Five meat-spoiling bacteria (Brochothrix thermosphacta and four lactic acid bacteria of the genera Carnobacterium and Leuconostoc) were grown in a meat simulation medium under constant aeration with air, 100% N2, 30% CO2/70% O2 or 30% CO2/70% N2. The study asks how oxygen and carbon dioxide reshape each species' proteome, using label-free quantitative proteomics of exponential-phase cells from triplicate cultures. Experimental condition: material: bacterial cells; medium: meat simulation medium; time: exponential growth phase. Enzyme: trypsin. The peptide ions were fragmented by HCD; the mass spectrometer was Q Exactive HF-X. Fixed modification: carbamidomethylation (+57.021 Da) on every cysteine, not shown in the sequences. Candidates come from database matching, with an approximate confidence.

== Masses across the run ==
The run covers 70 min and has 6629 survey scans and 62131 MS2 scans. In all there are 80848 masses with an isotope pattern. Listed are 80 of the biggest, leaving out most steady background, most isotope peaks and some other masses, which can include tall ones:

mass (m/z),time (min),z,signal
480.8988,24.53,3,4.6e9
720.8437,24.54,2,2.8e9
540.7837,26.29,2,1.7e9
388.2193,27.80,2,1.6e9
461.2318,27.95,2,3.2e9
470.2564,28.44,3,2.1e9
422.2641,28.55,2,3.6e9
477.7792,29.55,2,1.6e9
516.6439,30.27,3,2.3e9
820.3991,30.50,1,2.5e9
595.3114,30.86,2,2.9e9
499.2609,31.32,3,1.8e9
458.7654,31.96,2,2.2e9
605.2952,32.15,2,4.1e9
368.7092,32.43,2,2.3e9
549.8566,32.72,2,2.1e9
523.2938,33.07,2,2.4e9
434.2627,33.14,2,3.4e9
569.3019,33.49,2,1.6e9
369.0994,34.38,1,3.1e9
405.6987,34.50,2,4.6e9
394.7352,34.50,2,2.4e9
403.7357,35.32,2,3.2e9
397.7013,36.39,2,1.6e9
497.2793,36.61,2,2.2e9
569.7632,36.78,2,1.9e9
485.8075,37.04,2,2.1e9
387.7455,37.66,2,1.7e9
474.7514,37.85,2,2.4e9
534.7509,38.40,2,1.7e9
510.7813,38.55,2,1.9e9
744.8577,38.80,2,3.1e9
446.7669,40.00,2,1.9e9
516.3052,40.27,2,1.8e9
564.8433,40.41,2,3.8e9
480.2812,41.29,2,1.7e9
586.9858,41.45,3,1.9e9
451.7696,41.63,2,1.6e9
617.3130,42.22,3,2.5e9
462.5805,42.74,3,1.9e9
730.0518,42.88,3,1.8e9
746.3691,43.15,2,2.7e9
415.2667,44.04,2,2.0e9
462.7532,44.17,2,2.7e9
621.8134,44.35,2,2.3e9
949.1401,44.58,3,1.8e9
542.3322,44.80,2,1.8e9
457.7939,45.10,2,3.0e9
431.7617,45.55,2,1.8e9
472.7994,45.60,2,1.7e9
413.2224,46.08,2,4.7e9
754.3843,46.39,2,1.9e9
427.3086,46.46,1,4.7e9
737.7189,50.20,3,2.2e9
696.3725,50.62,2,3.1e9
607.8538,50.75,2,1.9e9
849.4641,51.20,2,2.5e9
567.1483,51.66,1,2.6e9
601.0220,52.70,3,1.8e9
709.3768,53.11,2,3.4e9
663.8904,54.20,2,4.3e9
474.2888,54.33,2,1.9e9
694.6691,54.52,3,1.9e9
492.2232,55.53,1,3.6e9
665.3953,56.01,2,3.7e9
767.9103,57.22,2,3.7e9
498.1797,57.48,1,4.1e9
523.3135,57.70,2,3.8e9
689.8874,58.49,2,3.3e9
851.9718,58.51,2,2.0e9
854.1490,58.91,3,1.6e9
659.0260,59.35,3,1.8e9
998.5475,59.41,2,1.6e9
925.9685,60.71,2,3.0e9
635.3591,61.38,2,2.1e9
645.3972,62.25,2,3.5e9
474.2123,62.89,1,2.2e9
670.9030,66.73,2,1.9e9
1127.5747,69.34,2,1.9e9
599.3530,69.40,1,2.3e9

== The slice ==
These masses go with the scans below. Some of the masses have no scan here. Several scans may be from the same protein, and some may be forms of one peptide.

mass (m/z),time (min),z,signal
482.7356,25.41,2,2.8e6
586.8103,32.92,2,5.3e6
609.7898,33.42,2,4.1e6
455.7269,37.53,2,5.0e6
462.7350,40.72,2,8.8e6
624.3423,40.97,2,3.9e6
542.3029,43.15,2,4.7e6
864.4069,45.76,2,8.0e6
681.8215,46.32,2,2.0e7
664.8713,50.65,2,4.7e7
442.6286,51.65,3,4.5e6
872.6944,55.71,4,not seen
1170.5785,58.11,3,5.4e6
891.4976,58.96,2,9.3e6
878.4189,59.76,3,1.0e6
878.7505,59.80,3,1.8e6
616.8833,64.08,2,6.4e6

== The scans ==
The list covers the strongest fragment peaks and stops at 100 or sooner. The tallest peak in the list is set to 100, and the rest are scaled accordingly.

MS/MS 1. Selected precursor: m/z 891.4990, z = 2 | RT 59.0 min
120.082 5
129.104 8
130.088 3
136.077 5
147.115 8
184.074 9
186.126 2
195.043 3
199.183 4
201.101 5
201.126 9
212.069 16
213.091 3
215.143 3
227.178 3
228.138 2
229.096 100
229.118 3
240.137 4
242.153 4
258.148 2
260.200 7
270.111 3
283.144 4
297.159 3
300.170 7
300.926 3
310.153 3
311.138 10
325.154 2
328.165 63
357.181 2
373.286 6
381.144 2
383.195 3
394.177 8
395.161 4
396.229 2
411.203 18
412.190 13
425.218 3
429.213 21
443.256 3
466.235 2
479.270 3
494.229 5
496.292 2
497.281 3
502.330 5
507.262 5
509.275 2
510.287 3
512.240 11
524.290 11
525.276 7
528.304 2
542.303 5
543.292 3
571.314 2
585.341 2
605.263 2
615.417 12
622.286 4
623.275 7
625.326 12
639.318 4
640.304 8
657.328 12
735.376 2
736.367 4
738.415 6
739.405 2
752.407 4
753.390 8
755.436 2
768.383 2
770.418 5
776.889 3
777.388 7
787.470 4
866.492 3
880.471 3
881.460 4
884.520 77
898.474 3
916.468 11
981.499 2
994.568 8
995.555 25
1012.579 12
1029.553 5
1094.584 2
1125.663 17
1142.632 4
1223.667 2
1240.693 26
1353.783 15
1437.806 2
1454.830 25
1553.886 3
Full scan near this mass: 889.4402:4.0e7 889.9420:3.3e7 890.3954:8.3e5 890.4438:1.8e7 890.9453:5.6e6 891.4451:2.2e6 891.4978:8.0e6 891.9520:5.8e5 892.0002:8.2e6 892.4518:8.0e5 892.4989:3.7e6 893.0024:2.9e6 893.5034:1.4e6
What each peak is: {"147.115": "y1 +K", "260.200": "y2 +L", "373.286": "y3 +I", "502.330": "y4 +E", "615.417": "y5 +L", "787.470": "y7 +GD", "884.520": "y8 +P", "1012.579": "y9 +Q", "1125.663": "y10 +I", "1240.693": "y11 +D", "1353.783": "y12 +L", "1454.830": "y13 +T", "1553.886": "y14 +V", "229.096": "b2 +NN", "328.165": "b3 +V", "429.213": "b4 +T", "542.303": "b5 +L", "657.328": "b6 +D", "770.418": "b7 +I", "898.474": "b8 +Q", "129.104": "y1-H2O", "130.088": "y1-NH3", "994.568": "y9-H2O", "995.555": "y9-NH3", "1223.667": "y11-NH3", "1437.806": "y13-NH3", "212.069": "b2-NH3", "310.153": "b3-H2O", "311.138": "b3-NH3", "411.203": "b4-H2O", "412.190": "b4-NH3", "524.290": "b5-H2O", "525.276": "b5-NH3", "639.318": "b6-H2O", "640.304": "b6-NH3", "752.407": "b7-H2O", "753.390": "b7-NH3", "880.471": "b8-H2O", "201.101": "a2", "300.170": "a3", "199.183": "int. IL-CO", "201.126": "int. VT", "215.143": "int. TL", "227.178": "int. IL", "242.153": "int. IQ", "270.111": "int. PGD", "283.144": "int. QPG", "357.181": "int. DIQ", "383.195": "int. PGDL", "396.229": "int. IQPG", "443.256": "int. TLDI", "512.240": "int. PGDLE", "625.326": "int. PGDLEI"}
Potential peptides:
1) NNVTLDIQPGDLEILK, very strong
Protein: 6-phospho-beta-glucosidase (RAK27_02795, A0AAW9JQ21)

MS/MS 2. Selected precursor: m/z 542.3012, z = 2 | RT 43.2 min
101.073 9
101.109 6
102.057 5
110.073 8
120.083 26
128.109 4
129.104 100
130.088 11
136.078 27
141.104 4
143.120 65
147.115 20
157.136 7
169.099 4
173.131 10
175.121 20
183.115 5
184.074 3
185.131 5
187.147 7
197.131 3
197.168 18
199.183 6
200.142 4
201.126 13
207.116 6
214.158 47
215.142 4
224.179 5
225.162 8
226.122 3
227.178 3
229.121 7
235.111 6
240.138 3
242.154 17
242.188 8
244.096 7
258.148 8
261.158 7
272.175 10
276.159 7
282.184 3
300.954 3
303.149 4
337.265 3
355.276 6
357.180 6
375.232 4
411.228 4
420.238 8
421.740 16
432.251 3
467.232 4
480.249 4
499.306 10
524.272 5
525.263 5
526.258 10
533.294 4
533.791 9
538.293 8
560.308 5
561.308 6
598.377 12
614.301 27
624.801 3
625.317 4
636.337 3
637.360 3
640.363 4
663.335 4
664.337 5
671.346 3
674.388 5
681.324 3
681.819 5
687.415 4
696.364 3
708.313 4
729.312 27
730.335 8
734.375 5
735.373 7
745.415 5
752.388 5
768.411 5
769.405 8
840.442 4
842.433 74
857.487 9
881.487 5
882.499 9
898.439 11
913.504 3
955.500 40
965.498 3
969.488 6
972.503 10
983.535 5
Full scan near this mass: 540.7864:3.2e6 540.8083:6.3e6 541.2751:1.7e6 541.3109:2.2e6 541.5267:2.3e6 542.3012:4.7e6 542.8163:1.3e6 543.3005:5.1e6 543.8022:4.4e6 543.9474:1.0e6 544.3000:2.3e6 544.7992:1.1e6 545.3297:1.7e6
What each peak is: {"175.121": "y1 +R", "467.232": "y3 +YE", "614.301": "y4 +F", "955.500": "y7 +LID", "242.188": "b2 +KL", "355.276": "b3 +I", "224.179": "b2-H2O", "225.162": "b2-NH3", "337.265": "b3-H2O", "101.109": "a1", "533.294": "precursor-H2O²⁺", "533.791": "precursor-NH3²⁺", "102.057": "immonium E", "120.083": "immonium F", "136.078": "immonium Y"}
Potential peptides:
1) KLIDFYER, very strong
Protein: 6-phospho-beta-glucosidase (RAK27_02795, A0AAW9JQ21)

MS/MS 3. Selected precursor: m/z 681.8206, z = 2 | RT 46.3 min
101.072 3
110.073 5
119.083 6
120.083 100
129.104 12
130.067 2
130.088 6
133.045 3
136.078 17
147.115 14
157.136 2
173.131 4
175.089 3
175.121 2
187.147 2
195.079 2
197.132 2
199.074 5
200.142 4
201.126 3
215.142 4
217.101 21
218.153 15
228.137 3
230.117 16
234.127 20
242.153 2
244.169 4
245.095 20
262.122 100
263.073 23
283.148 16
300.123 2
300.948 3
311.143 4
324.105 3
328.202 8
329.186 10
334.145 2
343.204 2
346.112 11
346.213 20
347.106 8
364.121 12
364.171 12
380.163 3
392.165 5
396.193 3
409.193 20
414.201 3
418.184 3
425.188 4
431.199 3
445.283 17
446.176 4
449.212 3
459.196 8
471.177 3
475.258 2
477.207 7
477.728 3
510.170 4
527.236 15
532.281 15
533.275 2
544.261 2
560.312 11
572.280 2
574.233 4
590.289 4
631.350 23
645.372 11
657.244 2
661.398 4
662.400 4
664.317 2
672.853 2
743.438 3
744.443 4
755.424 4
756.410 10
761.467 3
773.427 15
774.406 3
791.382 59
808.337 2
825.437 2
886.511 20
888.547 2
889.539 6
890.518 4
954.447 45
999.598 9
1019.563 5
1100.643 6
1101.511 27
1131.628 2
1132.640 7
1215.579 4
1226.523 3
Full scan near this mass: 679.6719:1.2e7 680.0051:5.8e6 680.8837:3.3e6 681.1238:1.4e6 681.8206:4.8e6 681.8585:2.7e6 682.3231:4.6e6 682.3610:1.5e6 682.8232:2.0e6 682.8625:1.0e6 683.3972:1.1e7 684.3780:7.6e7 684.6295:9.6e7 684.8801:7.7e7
What each peak is: {"147.115": "y1 +K", "218.153": "y2 +A", "346.213": "y3 +Q", "445.283": "y4 +V", "560.312": "y5 +D", "631.350": "y6 +A", "791.382": "y7 +C", "396.193": "y7²⁺", "954.447": "y8 +Y", "477.728": "y8²⁺", "1101.511": "y9 +F", "262.122": "b2 +FN", "409.193": "b3 +F", "129.104": "y1-H2O", "130.088": "y1-NH3", "200.142": "y2-H2O", "201.126": "y2-NH3", "328.202": "y3-H2O", "329.186": "y3-NH3", "245.095": "b2-NH3", "392.165": "b3-NH3", "234.127": "a2", "228.137": "int. VQ", "283.148": "int. FY-CO", "311.143": "int. FY", "324.105": "int. YC", "347.106": "int. CAD", "414.201": "int. ADVQ", "425.188": "int. NFY", "446.176": "int. CADV", "471.177": "int. FYC", "510.170": "int. YCAD", "101.072": "immonium Q", "120.083": "immonium F", "133.045": "immonium C(cam)", "136.078": "immonium Y"}
Potential peptides:
1) FNFYCADVQAK, very strong
Protein: 6-phospho-beta-glucosidase (RAK27_02795, A0AAW9JQ21)
Likely co-fragmented peptide: M[Oxidation]DTLIQLGEQAK, charge 2, m/z 681.86; its peaks: b2 263.073, b3 364.121, y4 475.258, b4 477.207, y5 532.281, y7 773.427, y8 886.511, y9 999.598, y10 1100.643

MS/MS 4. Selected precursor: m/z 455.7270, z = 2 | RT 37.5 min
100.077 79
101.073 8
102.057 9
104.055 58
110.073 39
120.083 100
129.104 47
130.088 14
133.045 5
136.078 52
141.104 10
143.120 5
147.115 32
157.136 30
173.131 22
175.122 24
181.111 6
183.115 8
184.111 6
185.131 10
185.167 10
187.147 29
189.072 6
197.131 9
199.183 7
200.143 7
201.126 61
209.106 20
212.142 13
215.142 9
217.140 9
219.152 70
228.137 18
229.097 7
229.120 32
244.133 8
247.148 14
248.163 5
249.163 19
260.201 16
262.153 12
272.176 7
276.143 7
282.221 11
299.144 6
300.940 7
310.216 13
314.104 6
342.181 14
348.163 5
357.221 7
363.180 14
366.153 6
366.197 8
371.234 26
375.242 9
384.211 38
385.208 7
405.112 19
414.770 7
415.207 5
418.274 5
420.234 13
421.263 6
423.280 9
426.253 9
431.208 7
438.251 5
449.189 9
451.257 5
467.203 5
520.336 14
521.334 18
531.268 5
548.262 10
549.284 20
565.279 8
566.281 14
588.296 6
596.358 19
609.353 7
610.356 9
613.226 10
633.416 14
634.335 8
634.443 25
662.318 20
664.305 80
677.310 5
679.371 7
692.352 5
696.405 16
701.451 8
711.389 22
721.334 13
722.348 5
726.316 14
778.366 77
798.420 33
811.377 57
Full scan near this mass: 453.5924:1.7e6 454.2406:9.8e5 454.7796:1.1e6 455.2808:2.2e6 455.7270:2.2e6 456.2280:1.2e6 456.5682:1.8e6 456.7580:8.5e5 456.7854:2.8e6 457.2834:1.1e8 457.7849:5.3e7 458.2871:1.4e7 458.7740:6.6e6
What each peak is: {"147.115": "y1 +K", "260.201": "y2 +L", "420.234": "y3 +C", "549.284": "y4 +E", "664.305": "y5 +D", "811.377": "y6 +F", "247.148": "b2 +VF", "129.104": "y1-H2O", "130.088": "y1-NH3", "531.268": "y4-H2O", "219.152": "a2", "405.112": "int. DEC", "102.057": "immonium E", "120.083": "immonium F", "133.045": "immonium C(cam)"}
Potential peptides:
1) VFDECLK, very strong
Protein: a variant or close relative of 6-phospho-beta-glucosidase (RAK27_02795, A0AAW9JQ21)

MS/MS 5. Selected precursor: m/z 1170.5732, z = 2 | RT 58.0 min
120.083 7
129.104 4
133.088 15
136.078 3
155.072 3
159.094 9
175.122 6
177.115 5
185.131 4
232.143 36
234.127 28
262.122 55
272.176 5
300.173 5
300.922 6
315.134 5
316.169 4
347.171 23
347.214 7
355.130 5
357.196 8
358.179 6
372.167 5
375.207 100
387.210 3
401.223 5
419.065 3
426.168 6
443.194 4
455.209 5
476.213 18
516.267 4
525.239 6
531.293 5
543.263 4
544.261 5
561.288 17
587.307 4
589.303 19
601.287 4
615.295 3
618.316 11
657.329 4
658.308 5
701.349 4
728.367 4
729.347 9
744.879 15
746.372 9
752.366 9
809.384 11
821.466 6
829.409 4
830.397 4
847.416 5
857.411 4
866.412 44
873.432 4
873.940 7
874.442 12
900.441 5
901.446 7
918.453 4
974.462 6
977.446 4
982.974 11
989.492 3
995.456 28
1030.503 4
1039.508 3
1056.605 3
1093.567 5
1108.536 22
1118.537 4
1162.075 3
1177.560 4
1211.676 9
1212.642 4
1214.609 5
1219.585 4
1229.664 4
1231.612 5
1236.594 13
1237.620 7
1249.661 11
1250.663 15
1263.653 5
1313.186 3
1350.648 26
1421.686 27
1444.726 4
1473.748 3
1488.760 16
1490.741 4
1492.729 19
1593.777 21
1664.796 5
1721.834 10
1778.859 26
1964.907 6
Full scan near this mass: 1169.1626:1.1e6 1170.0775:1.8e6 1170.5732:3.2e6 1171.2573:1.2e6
What each peak is: {"175.122": "y1 +R", "232.143": "y2 +G", "347.171": "y3 +D", "476.213": "y4 +E", "589.303": "y5 +L", "752.366": "y6 +Y", "809.384": "y7 +G", "866.412": "y8 +G", "995.456": "y9 +E", "1108.536": "y10 +L", "1236.594": "y11 +Q", "1350.648": "y12 +N", "1421.686": "y13 +A", "1492.729": "y14 +A", "1593.777": "y15 +T", "1664.796": "y16 +A", "1721.834": "y17 +G", "1778.859": "y18 +G", "1964.907": "y19 +W", "982.974": "y19²⁺", "1039.508": "y20²⁺ +L", "262.122": "b2 +NF", "375.207": "b3 +L", "561.288": "b4 +W", "618.316": "b5 +G", "746.372": "b7 +GA", "847.416": "b8 +T", "918.453": "b9 +A", "989.492": "b10 +A", "1231.612": "b12 +NQ", "1473.748": "b14 +LE", "977.446": "y9-H2O", "1219.585": "y11-NH3", "974.462": "y19-NH3²⁺", "1030.503": "y20-H2O²⁺", "357.196": "b3-H2O", "358.179": "b3-NH3", "544.261": "b4-NH3", "601.287": "b5-NH3", "657.329": "b6-H2O", "658.308": "b6-NH3", "728.367": "b7-H2O", "729.347": "b7-NH3", "829.409": "b8-H2O", "830.397": "b8-NH3", "900.441": "b9-H2O", "901.446": "b9-NH3", "234.127": "a2", "347.214": "a3", "300.173": "int. LW", "120.083": "immonium F", "136.078": "immonium Y", "159.094": "immonium W"}
Potential peptides:
1) NFLWGGATAANQLEGGYLEDGR picked at isotope +1, very strong
Protein: 6-phospho-beta-glucosidase (RAK27_02795, A0AAW9JQ21)

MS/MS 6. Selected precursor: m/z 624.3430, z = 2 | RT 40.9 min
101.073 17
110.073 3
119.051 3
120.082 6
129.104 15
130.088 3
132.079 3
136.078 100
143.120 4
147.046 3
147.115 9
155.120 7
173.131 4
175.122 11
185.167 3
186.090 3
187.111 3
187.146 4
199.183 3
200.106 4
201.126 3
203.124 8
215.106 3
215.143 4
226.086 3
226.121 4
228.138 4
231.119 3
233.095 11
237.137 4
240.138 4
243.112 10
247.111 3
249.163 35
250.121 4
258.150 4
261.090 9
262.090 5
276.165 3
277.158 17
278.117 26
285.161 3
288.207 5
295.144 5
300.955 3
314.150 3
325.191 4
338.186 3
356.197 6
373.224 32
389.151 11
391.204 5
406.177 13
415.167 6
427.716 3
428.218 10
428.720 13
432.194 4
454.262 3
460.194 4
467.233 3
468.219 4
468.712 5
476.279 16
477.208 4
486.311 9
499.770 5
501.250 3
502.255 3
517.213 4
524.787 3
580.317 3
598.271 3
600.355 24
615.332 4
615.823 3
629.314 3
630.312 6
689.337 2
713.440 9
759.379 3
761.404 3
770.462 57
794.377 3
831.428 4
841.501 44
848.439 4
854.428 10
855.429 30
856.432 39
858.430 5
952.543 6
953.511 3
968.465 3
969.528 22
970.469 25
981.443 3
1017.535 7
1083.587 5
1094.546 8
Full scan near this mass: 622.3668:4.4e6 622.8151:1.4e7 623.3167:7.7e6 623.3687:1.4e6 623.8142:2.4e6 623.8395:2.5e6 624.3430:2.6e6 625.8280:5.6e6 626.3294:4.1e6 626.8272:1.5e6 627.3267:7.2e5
What each peak is: {"175.122": "y1 +R", "373.224": "y3 +PT", "486.311": "y4 +L", "600.355": "y5 +N", "713.440": "y6 +I", "770.462": "y7 +G", "841.501": "y8 +A", "278.117": "b2 +YN", "406.177": "b3 +Q", "356.197": "y3-NH3", "476.279": "y9-H2O²⁺", "261.090": "b2-NH3", "389.151": "b3-NH3", "517.213": "b5-NH3", "629.314": "b6-H2O", "250.121": "a2", "615.332": "precursor-NH3²⁺", "200.106": "int. QA", "228.138": "int. IN", "243.112": "int. NQ", "285.161": "int. GIN", "314.150": "int. NQA", "325.191": "int. NLP", "101.073": "immonium Q", "136.078": "immonium Y", "630.312": "b6-H2O+i"}
Potential peptides:
1) YNQAGINLPTR picked at isotope +1, very strong
Protein: dUTP diphosphatase (RAK27_03495, A0AAW9JQG0)

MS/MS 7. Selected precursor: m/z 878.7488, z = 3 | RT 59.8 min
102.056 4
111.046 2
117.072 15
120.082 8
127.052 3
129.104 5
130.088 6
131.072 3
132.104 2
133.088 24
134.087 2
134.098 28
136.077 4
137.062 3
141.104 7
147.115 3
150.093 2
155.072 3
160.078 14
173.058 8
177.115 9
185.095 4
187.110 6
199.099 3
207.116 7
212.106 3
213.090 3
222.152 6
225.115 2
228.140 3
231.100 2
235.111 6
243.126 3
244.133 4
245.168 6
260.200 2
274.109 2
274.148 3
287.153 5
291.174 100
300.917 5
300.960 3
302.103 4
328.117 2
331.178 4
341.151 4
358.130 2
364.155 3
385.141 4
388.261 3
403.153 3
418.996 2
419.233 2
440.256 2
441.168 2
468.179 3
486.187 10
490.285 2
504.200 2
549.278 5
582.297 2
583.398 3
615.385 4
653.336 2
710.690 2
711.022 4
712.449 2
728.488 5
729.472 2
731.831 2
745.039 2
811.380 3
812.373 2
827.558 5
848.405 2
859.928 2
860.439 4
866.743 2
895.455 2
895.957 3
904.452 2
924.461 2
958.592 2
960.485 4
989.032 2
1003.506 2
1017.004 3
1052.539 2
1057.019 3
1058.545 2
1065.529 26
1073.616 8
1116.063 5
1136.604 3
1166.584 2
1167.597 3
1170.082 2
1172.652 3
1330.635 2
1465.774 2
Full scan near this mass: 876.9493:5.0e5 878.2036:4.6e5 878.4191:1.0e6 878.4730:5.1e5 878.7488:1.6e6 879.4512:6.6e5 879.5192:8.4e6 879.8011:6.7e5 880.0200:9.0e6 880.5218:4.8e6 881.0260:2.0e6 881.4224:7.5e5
What each peak is: {"147.115": "y1 +K", "260.200": "y2 +L", "549.278": "y4 +EC", "811.380": "y6 +FD", "924.461": "y7 +I", "1167.597": "y9 +DK", "1330.635": "y10 +Y", "859.928": "y14²⁺", "895.455": "y15²⁺ +A", "1017.004": "y17²⁺ +NE", "1065.529": "y18²⁺ +P", "1116.063": "y19²⁺ +T", "1166.584": "y20²⁺ +T", "173.058": "b2 +GD", "302.103": "b3 +E", "403.153": "b4 +T", "504.200": "b5 +T", "129.104": "y1-H2O", "130.088": "y1-NH3", "1057.019": "y18-NH3²⁺", "385.141": "b4-H2O", "486.187": "b5-H2O", "274.109": "a3", "341.151": "int. PNE", "582.297": "int. PNEAGL", "102.056": "immonium E", "120.082": "immonium F", "136.077": "immonium Y", "895.957": "y15²⁺+i"}
Potential peptides:
1) GDETTPNEAGLAFYDKIFDECLK picked at isotope +1, very strong
Protein: 6-phospho-beta-glucosidase (RAK27_02795, A0AAW9JQ21)

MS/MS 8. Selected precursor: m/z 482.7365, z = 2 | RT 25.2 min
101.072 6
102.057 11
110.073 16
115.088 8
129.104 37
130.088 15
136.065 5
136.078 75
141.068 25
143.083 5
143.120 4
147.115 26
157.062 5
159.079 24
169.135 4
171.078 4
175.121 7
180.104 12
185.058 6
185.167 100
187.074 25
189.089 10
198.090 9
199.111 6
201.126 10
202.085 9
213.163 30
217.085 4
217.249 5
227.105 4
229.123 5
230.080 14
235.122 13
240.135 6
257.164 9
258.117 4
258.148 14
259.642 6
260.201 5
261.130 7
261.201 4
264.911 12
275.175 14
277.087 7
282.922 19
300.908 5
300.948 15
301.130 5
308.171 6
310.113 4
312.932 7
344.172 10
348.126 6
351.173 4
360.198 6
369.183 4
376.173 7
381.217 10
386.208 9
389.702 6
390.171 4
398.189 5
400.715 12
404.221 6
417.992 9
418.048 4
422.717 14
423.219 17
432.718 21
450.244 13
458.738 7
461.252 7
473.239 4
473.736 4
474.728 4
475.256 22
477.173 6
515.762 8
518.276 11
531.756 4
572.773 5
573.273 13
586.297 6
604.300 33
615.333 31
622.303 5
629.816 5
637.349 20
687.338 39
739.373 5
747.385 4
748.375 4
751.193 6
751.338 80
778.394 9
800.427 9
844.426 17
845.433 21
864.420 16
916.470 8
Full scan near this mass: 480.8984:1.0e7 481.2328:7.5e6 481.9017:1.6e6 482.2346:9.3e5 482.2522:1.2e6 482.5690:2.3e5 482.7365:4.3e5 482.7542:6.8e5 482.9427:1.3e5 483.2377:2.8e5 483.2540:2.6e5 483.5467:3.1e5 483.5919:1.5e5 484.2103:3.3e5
What each peak is: {"147.115": "y1 +K", "381.217": "y3 +YA", "518.276": "y4 +H", "259.642": "y4²⁺", "615.333": "y5 +P", "308.171": "y5²⁺", "778.394": "y6 +Y", "389.702": "y6²⁺", "187.074": "b2 +GE", "129.104": "y1-H2O", "130.088": "y1-NH3", "201.126": "y2-NH3", "159.079": "a2", "473.736": "precursor-H2O²⁺", "390.171": "int. EYP", "398.189": "int. YPH", "102.057": "immonium E", "110.073": "immonium H", "136.078": "immonium Y"}
Potential peptides:
1) GEYPHYAK, strong
Protein: 6-phospho-beta-glucosidase (RAK27_02795, A0AAW9JQ21)
Likely co-fragmented peptide: VLM[Oxidation]EAEQK, charge 2, m/z 482.25; its peaks: b2 213.163, y2 275.175, b3 360.198, y3 404.221, y4 475.256, y5 604.300, y6 751.338, y7 864.420

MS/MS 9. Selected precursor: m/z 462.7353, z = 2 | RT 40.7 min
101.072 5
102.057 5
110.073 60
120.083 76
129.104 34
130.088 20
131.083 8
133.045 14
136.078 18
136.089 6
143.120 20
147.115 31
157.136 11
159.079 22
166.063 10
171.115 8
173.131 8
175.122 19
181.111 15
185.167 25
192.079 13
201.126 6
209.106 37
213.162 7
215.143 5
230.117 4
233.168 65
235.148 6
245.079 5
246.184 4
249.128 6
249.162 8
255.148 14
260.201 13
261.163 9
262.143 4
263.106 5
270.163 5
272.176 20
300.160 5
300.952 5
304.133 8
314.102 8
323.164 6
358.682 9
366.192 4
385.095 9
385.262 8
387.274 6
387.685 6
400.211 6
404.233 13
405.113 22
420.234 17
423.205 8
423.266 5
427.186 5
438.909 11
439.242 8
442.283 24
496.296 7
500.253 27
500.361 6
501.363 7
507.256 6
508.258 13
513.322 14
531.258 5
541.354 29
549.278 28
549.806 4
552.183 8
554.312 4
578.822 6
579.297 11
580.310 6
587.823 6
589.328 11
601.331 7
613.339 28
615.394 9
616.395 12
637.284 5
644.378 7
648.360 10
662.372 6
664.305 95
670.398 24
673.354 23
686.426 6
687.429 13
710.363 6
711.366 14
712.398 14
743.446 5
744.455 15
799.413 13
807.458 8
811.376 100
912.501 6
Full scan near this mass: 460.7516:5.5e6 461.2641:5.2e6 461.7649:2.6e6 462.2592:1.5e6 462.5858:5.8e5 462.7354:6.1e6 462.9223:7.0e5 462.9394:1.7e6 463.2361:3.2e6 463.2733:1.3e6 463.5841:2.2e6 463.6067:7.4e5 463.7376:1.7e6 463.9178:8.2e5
What each peak is: {"147.115": "y1 +K", "260.201": "y2 +L", "420.234": "y3 +C", "549.278": "y4 +E", "664.305": "y5 +D", "811.376": "y6 +F", "261.163": "b2 +IF", "129.104": "y1-H2O", "130.088": "y1-NH3", "233.168": "a2", "405.113": "int. DEC", "552.183": "int. FDEC", "102.057": "immonium E", "120.083": "immonium F", "133.045": "immonium C(cam)"}
Potential peptides:
1) IFDECLK, very strong
Protein: 6-phospho-beta-glucosidase (RAK27_02795, A0AAW9JQ21)
Likely co-fragmented peptide: VREDIVCQLPR, charge 3, m/z 462.26; its peaks: y1 175.122, y2 272.176, y3 385.262, b4 500.253, y4 513.322, b5 613.339, y5 673.354

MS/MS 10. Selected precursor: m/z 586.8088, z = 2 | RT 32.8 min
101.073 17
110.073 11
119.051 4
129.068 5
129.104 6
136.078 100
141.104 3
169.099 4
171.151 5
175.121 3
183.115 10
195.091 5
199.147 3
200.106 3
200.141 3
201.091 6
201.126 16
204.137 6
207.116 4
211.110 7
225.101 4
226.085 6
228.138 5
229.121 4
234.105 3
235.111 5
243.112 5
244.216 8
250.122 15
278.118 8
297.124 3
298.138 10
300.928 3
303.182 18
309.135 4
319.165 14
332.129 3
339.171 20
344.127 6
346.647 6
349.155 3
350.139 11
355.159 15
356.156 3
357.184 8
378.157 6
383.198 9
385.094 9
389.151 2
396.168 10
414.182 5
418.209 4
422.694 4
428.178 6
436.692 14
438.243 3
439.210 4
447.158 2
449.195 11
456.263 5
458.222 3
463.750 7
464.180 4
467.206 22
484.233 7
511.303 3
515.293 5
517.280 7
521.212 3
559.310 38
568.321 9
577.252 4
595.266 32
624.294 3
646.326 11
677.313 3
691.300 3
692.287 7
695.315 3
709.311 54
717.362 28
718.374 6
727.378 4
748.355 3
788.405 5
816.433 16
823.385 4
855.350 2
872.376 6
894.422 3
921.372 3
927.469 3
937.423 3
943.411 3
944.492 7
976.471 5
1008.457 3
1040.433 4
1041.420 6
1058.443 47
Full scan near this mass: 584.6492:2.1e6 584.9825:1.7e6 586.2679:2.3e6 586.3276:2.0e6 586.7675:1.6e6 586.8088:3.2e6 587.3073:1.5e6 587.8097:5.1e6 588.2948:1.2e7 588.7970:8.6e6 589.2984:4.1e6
What each peak is: {"175.121": "y1 +R", "303.182": "y2 +Q", "418.209": "y3 +D", "517.280": "y4 +V", "646.326": "y5 +E", "717.362": "y6 +A", "816.433": "y7 +V", "944.492": "y8 +Q", "229.121": "b2 +EV", "357.184": "b3 +Q", "927.469": "y8-NH3", "211.110": "b2-H2O", "339.171": "b3-H2O", "438.243": "b4-H2O", "201.126": "a2", "101.073": "immonium Q"}
Potential peptides:
1) EVQVAEVDQR, very strong
Protein: dUTP diphosphatase (RAK27_03495, A0AAW9JQG0)

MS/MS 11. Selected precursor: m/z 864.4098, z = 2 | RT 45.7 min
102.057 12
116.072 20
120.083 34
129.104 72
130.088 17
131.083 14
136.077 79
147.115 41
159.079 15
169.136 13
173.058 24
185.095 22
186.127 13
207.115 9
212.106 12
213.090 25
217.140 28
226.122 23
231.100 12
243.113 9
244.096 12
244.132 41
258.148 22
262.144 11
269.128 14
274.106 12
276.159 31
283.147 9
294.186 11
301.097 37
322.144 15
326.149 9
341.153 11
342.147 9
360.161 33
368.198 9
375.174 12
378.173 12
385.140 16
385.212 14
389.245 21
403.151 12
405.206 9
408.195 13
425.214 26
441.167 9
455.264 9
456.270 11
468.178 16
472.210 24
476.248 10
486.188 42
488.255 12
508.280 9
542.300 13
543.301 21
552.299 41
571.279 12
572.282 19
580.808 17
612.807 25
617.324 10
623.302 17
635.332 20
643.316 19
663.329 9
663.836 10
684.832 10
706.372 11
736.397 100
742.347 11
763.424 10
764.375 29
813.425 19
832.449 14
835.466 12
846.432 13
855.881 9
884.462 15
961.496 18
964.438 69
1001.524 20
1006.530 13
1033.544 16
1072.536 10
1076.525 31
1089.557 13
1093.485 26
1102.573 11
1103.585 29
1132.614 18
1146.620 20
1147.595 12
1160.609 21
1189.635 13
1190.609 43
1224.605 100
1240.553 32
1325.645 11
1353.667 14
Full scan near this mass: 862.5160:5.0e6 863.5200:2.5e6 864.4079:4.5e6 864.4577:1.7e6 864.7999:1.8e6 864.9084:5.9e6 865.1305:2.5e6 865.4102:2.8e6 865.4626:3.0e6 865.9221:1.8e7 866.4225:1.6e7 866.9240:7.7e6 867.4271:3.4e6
What each peak is: {"147.115": "y1 +K", "262.144": "y2 +D", "572.282": "y4 +FY", "643.316": "y5 +A", "813.425": "y7 +GL", "884.462": "y8 +A", "1224.605": "y11 +PNE", "612.807": "y11²⁺", "1325.645": "y12 +T", "663.329": "y12²⁺", "173.058": "b2 +GD", "403.151": "b4 +ET", "129.104": "y1-H2O", "130.088": "y1-NH3", "244.132": "y2-H2O", "385.140": "b4-H2O", "486.188": "b5-H2O", "274.106": "a3", "341.153": "int. PNE", "102.057": "immonium E", "120.083": "immonium F", "136.077": "immonium Y", "663.836": "y12²⁺+i"}
Potential peptides:
1) GDETTPNEAGLAFYDK, strong
Protein: 6-phospho-beta-glucosidase (RAK27_02795, A0AAW9JQ21)
Likely co-fragmented peptide: IMDKFEPEDFAEEK, charge 2, m/z 864.40; its peaks: y2 276.159, b3 360.161, y3 405.206, b5 635.332, b6 764.375, y8 964.438, y9 1093.485, y10 1240.553

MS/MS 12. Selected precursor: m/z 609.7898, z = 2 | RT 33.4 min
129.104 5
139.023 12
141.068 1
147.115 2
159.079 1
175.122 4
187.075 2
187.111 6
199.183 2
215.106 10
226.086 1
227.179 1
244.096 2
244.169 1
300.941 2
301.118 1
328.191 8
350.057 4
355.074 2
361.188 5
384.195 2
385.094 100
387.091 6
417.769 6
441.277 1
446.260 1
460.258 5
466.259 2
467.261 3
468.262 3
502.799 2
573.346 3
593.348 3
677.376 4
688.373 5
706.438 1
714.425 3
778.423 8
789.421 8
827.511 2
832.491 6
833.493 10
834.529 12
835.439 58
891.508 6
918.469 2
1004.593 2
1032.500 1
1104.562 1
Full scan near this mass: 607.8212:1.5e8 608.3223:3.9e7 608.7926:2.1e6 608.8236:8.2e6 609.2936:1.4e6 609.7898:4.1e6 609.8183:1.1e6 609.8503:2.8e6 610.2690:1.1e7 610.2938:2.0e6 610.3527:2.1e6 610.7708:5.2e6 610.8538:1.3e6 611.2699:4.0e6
What each peak is: {"175.122": "y1 +R", "361.188": "y3 +GE", "460.258": "y4 +V", "573.346": "y5 +I", "688.373": "y6 +D", "789.421": "y7 +T", "918.469": "y8 +E", "187.075": "b2 +AD", "301.118": "b3 +N", "159.079": "a2"}
Potential peptides:
1) ADNETDIVGER, strong
Protein: dUTP diphosphatase (RAK27_03495, A0AAW9JQG0)
Likely co-fragmented peptide: DVILTSAM[Oxidation]KPK, charge 2, m/z 609.85; its peaks: y1 147.115, b2 215.106, y2 244.169, b3 328.191, b4 441.277, y6 677.376, y7 778.423, y8 891.508, y9 1004.593

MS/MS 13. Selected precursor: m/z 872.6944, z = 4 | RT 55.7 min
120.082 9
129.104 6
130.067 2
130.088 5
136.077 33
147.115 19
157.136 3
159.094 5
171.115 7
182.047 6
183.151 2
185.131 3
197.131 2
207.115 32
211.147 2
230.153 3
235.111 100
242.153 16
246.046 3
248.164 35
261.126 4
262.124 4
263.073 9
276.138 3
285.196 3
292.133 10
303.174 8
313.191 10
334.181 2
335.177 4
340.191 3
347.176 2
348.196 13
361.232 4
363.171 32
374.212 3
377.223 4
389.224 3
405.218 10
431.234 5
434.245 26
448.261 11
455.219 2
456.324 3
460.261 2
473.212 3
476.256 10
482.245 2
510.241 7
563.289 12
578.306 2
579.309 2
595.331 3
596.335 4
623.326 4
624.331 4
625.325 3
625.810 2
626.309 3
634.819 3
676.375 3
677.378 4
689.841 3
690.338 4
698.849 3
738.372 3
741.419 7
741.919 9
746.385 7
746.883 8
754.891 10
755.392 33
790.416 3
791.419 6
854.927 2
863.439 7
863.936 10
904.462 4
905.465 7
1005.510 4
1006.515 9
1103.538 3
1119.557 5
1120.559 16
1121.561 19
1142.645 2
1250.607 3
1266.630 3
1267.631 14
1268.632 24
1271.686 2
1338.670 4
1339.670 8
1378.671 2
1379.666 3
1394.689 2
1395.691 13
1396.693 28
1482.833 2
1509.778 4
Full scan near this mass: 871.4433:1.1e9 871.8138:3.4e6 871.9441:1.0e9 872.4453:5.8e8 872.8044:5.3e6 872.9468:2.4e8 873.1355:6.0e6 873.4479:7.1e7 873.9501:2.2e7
What each peak is: none
Potential peptides: no reliable match

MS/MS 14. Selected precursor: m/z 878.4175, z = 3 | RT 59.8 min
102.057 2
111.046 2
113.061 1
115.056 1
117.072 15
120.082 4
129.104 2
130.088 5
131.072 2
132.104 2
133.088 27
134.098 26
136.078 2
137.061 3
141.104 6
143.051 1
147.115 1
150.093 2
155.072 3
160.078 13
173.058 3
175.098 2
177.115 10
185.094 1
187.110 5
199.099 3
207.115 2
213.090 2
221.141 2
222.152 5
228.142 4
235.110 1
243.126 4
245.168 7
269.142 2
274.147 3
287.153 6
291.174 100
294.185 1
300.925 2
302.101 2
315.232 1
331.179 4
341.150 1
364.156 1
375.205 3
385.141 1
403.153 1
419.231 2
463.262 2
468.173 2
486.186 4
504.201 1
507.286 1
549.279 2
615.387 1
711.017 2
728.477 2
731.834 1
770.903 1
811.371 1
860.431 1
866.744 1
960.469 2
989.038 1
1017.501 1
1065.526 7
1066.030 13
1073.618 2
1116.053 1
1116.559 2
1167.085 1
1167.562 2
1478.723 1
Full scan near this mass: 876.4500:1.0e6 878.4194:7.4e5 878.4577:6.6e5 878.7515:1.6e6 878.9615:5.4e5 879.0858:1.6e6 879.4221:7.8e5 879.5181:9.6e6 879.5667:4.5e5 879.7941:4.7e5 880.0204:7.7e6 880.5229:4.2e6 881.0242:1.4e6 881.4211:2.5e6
Against scan 11, this peptide measures about 905.43 Da heavier. Shared peaks include scan 11's b2, b4 and y1. Shifted by that mass, divided by the ion's charge: that scan's y11²⁺ to 1065.526 (y18²⁺ here), y12²⁺ to 1116.053 (y19²⁺ here).
What each peak is: {"147.115": "y1 +K", "549.279": "y4 +ECL", "811.371": "y6 +FD", "1065.526": "y18²⁺", "1116.053": "y19²⁺ +T", "173.058": "b2 +GD", "302.101": "b3 +E", "403.153": "b4 +T", "504.201": "b5 +T", "129.104": "y1-H2O", "130.088": "y1-NH3", "385.141": "b4-H2O", "486.186": "b5-H2O", "102.057": "immonium E", "120.082": "immonium F", "136.078": "immonium Y", "1066.030": "y18²⁺+i", "1116.559": "y19²⁺+i"}
Potential peptides:
1) GDETTPNEAGLAFYDKIFDECLK, strong
Protein: 6-phospho-beta-glucosidase (RAK27_02795, A0AAW9JQ21)

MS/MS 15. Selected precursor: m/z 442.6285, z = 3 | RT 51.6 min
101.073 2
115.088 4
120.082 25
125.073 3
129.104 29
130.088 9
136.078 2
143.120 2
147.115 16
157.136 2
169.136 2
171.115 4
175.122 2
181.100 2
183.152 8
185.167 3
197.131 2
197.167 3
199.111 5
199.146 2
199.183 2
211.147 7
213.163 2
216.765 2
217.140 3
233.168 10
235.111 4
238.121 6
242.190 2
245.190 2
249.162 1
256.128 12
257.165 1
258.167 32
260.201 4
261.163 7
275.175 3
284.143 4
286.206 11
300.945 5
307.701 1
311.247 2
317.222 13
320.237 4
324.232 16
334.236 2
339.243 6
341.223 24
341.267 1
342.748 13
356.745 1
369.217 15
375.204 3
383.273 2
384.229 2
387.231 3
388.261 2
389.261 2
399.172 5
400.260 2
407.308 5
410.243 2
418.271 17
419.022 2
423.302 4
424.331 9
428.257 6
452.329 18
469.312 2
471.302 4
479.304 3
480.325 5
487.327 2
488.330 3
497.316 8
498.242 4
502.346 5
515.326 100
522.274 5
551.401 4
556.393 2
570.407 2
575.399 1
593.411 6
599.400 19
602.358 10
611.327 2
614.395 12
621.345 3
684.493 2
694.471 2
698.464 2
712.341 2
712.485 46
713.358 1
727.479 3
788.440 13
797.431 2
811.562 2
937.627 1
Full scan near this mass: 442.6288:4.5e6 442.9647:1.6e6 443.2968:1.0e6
What each peak is: {"147.115": "y1 +K", "260.201": "y2 +I", "317.222": "y3 +G", "418.271": "y4 +T", "515.326": "y5 +P", "258.167": "y5²⁺", "614.395": "y6 +V", "307.701": "y6²⁺", "727.479": "y7 +L", "937.627": "y9 +PI", "469.312": "y9²⁺", "261.163": "b2 +FL", "389.261": "b3 +K", "599.400": "b5 +PI", "712.485": "b6 +L", "356.745": "b6²⁺", "811.562": "b7 +V", "129.104": "y1-H2O", "130.088": "y1-NH3", "242.190": "y2-H2O", "400.260": "y4-H2O", "497.316": "y5-H2O", "249.162": "y5-H2O²⁺", "694.471": "b6-H2O", "233.168": "a2", "684.493": "a6", "143.120": "int. GI-CO", "169.136": "int. VP-CO", "171.115": "int. GI", "181.100": "int. PT-H2O", "183.152": "int. PI-CO", "185.167": "int. LV-CO", "197.131": "int. VP", "199.111": "int. PT", "211.147": "int. PI", "213.163": "int. LV", "324.232": "int. PIL", "339.243": "int. LKP", "369.217": "int. PTGI", "423.302": "int. PILV", "452.329": "int. LKPI", "120.082": "immonium F"}
Potential peptides:
1) FLKPILVPTGIK, very strong
Protein: dUTP diphosphatase (RAK27_03495, A0AAW9JQG0)

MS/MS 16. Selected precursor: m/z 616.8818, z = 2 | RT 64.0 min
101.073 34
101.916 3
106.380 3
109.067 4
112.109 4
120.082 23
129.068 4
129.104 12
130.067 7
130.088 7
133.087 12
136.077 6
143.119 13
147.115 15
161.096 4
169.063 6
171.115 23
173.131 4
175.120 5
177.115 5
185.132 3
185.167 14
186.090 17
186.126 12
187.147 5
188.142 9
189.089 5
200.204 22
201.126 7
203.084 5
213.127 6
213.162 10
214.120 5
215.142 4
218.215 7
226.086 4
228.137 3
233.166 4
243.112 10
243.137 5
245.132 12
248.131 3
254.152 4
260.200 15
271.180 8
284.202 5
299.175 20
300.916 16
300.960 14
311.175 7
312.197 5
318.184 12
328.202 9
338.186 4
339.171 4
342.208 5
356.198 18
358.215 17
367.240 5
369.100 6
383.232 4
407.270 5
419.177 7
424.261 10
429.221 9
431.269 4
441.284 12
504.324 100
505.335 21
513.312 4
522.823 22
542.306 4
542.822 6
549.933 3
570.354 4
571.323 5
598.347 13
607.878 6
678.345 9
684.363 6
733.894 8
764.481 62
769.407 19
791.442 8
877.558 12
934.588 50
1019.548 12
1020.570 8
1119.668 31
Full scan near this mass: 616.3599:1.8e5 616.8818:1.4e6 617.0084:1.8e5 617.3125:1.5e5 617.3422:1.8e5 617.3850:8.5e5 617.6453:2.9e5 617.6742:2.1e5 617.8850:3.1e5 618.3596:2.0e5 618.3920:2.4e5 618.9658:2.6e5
What each peak is: {"147.115": "y1 +K", "260.200": "y2 +L", "407.270": "y3 +F", "504.324": "y4 +P", "764.481": "y6 +FL", "877.558": "y7 +I", "934.588": "y8 +G", "1119.668": "y10 +GQ", "171.115": "b2 +IG", "299.175": "b3 +Q", "356.198": "b4 +G", "129.104": "y1-H2O", "130.088": "y1-NH3", "338.186": "b4-H2O", "339.171": "b4-NH3", "598.347": "b6-H2O", "143.119": "a2", "271.180": "a3", "328.202": "a4", "607.878": "precursor-H2O²⁺", "186.090": "int. GQ", "243.112": "int. GQG", "245.132": "int. PF", "318.184": "int. GIF", "358.215": "int. FLP", "431.269": "int. GIFL", "101.073": "immonium Q", "120.082": "immonium F"}
Potential peptides:
1) IGQGIFLPFLK, very strong
Protein: dUTP diphosphatase (RAK27_03495, A0AAW9JQG0)

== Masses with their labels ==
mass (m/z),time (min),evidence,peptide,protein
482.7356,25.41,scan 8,GEYPHYAK,6-phospho-beta-glucosidase (A0AAW9JQ21)
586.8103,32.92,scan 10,EVQVAEVDQR,dUTP diphosphatase (A0AAW9JQG0)
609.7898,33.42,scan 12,ADNETDIVGER,dUTP diphosphatase (A0AAW9JQG0)
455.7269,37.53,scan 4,VFDECLK,a variant or close relative of 6-phospho-beta-glucosidase (A0AAW9JQ21)
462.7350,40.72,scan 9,IFDECLK,6-phospho-beta-glucosidase (A0AAW9JQ21)
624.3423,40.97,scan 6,YNQAGINLPTR picked at isotope +1,dUTP diphosphatase (A0AAW9JQG0)
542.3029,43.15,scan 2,KLIDFYER,6-phospho-beta-glucosidase (A0AAW9JQ21)
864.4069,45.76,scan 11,GDETTPNEAGLAFYDK,6-phospho-beta-glucosidase (A0AAW9JQ21)
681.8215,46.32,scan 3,FNFYCADVQAK,6-phospho-beta-glucosidase (A0AAW9JQ21)
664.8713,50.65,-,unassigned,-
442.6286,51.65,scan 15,FLKPILVPTGIK,dUTP diphosphatase (A0AAW9JQG0)
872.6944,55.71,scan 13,unassigned,-
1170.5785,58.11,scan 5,NFLWGGATAANQLEGGYLEDGR picked at isotope +1,6-phospho-beta-glucosidase (A0AAW9JQ21)
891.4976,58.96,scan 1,NNVTLDIQPGDLEILK,6-phospho-beta-glucosidase (A0AAW9JQ21)
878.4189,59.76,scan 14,GDETTPNEAGLAFYDKIFDECLK,6-phospho-beta-glucosidase (A0AAW9JQ21)
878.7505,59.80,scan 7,GDETTPNEAGLAFYDKIFDECLK picked at isotope +1,6-phospho-beta-glucosidase (A0AAW9JQ21)
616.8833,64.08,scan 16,IGQGIFLPFLK,dUTP diphosphatase (A0AAW9JQG0)

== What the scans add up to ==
- Scans 1, 2, 3, 4, 5, 7, 8, 9, 11 and 14: 9 peptides of 6-phospho-beta-glucosidase (RAK27_02795, A0AAW9JQ21) or of its close relatives.
- Scans 6, 10, 12, 15 and 16: 5 peptides of dUTP diphosphatase (RAK27_03495, A0AAW9JQG0). These scans cover residues 13-23, 62-83 and 149-170 of its 179 residues.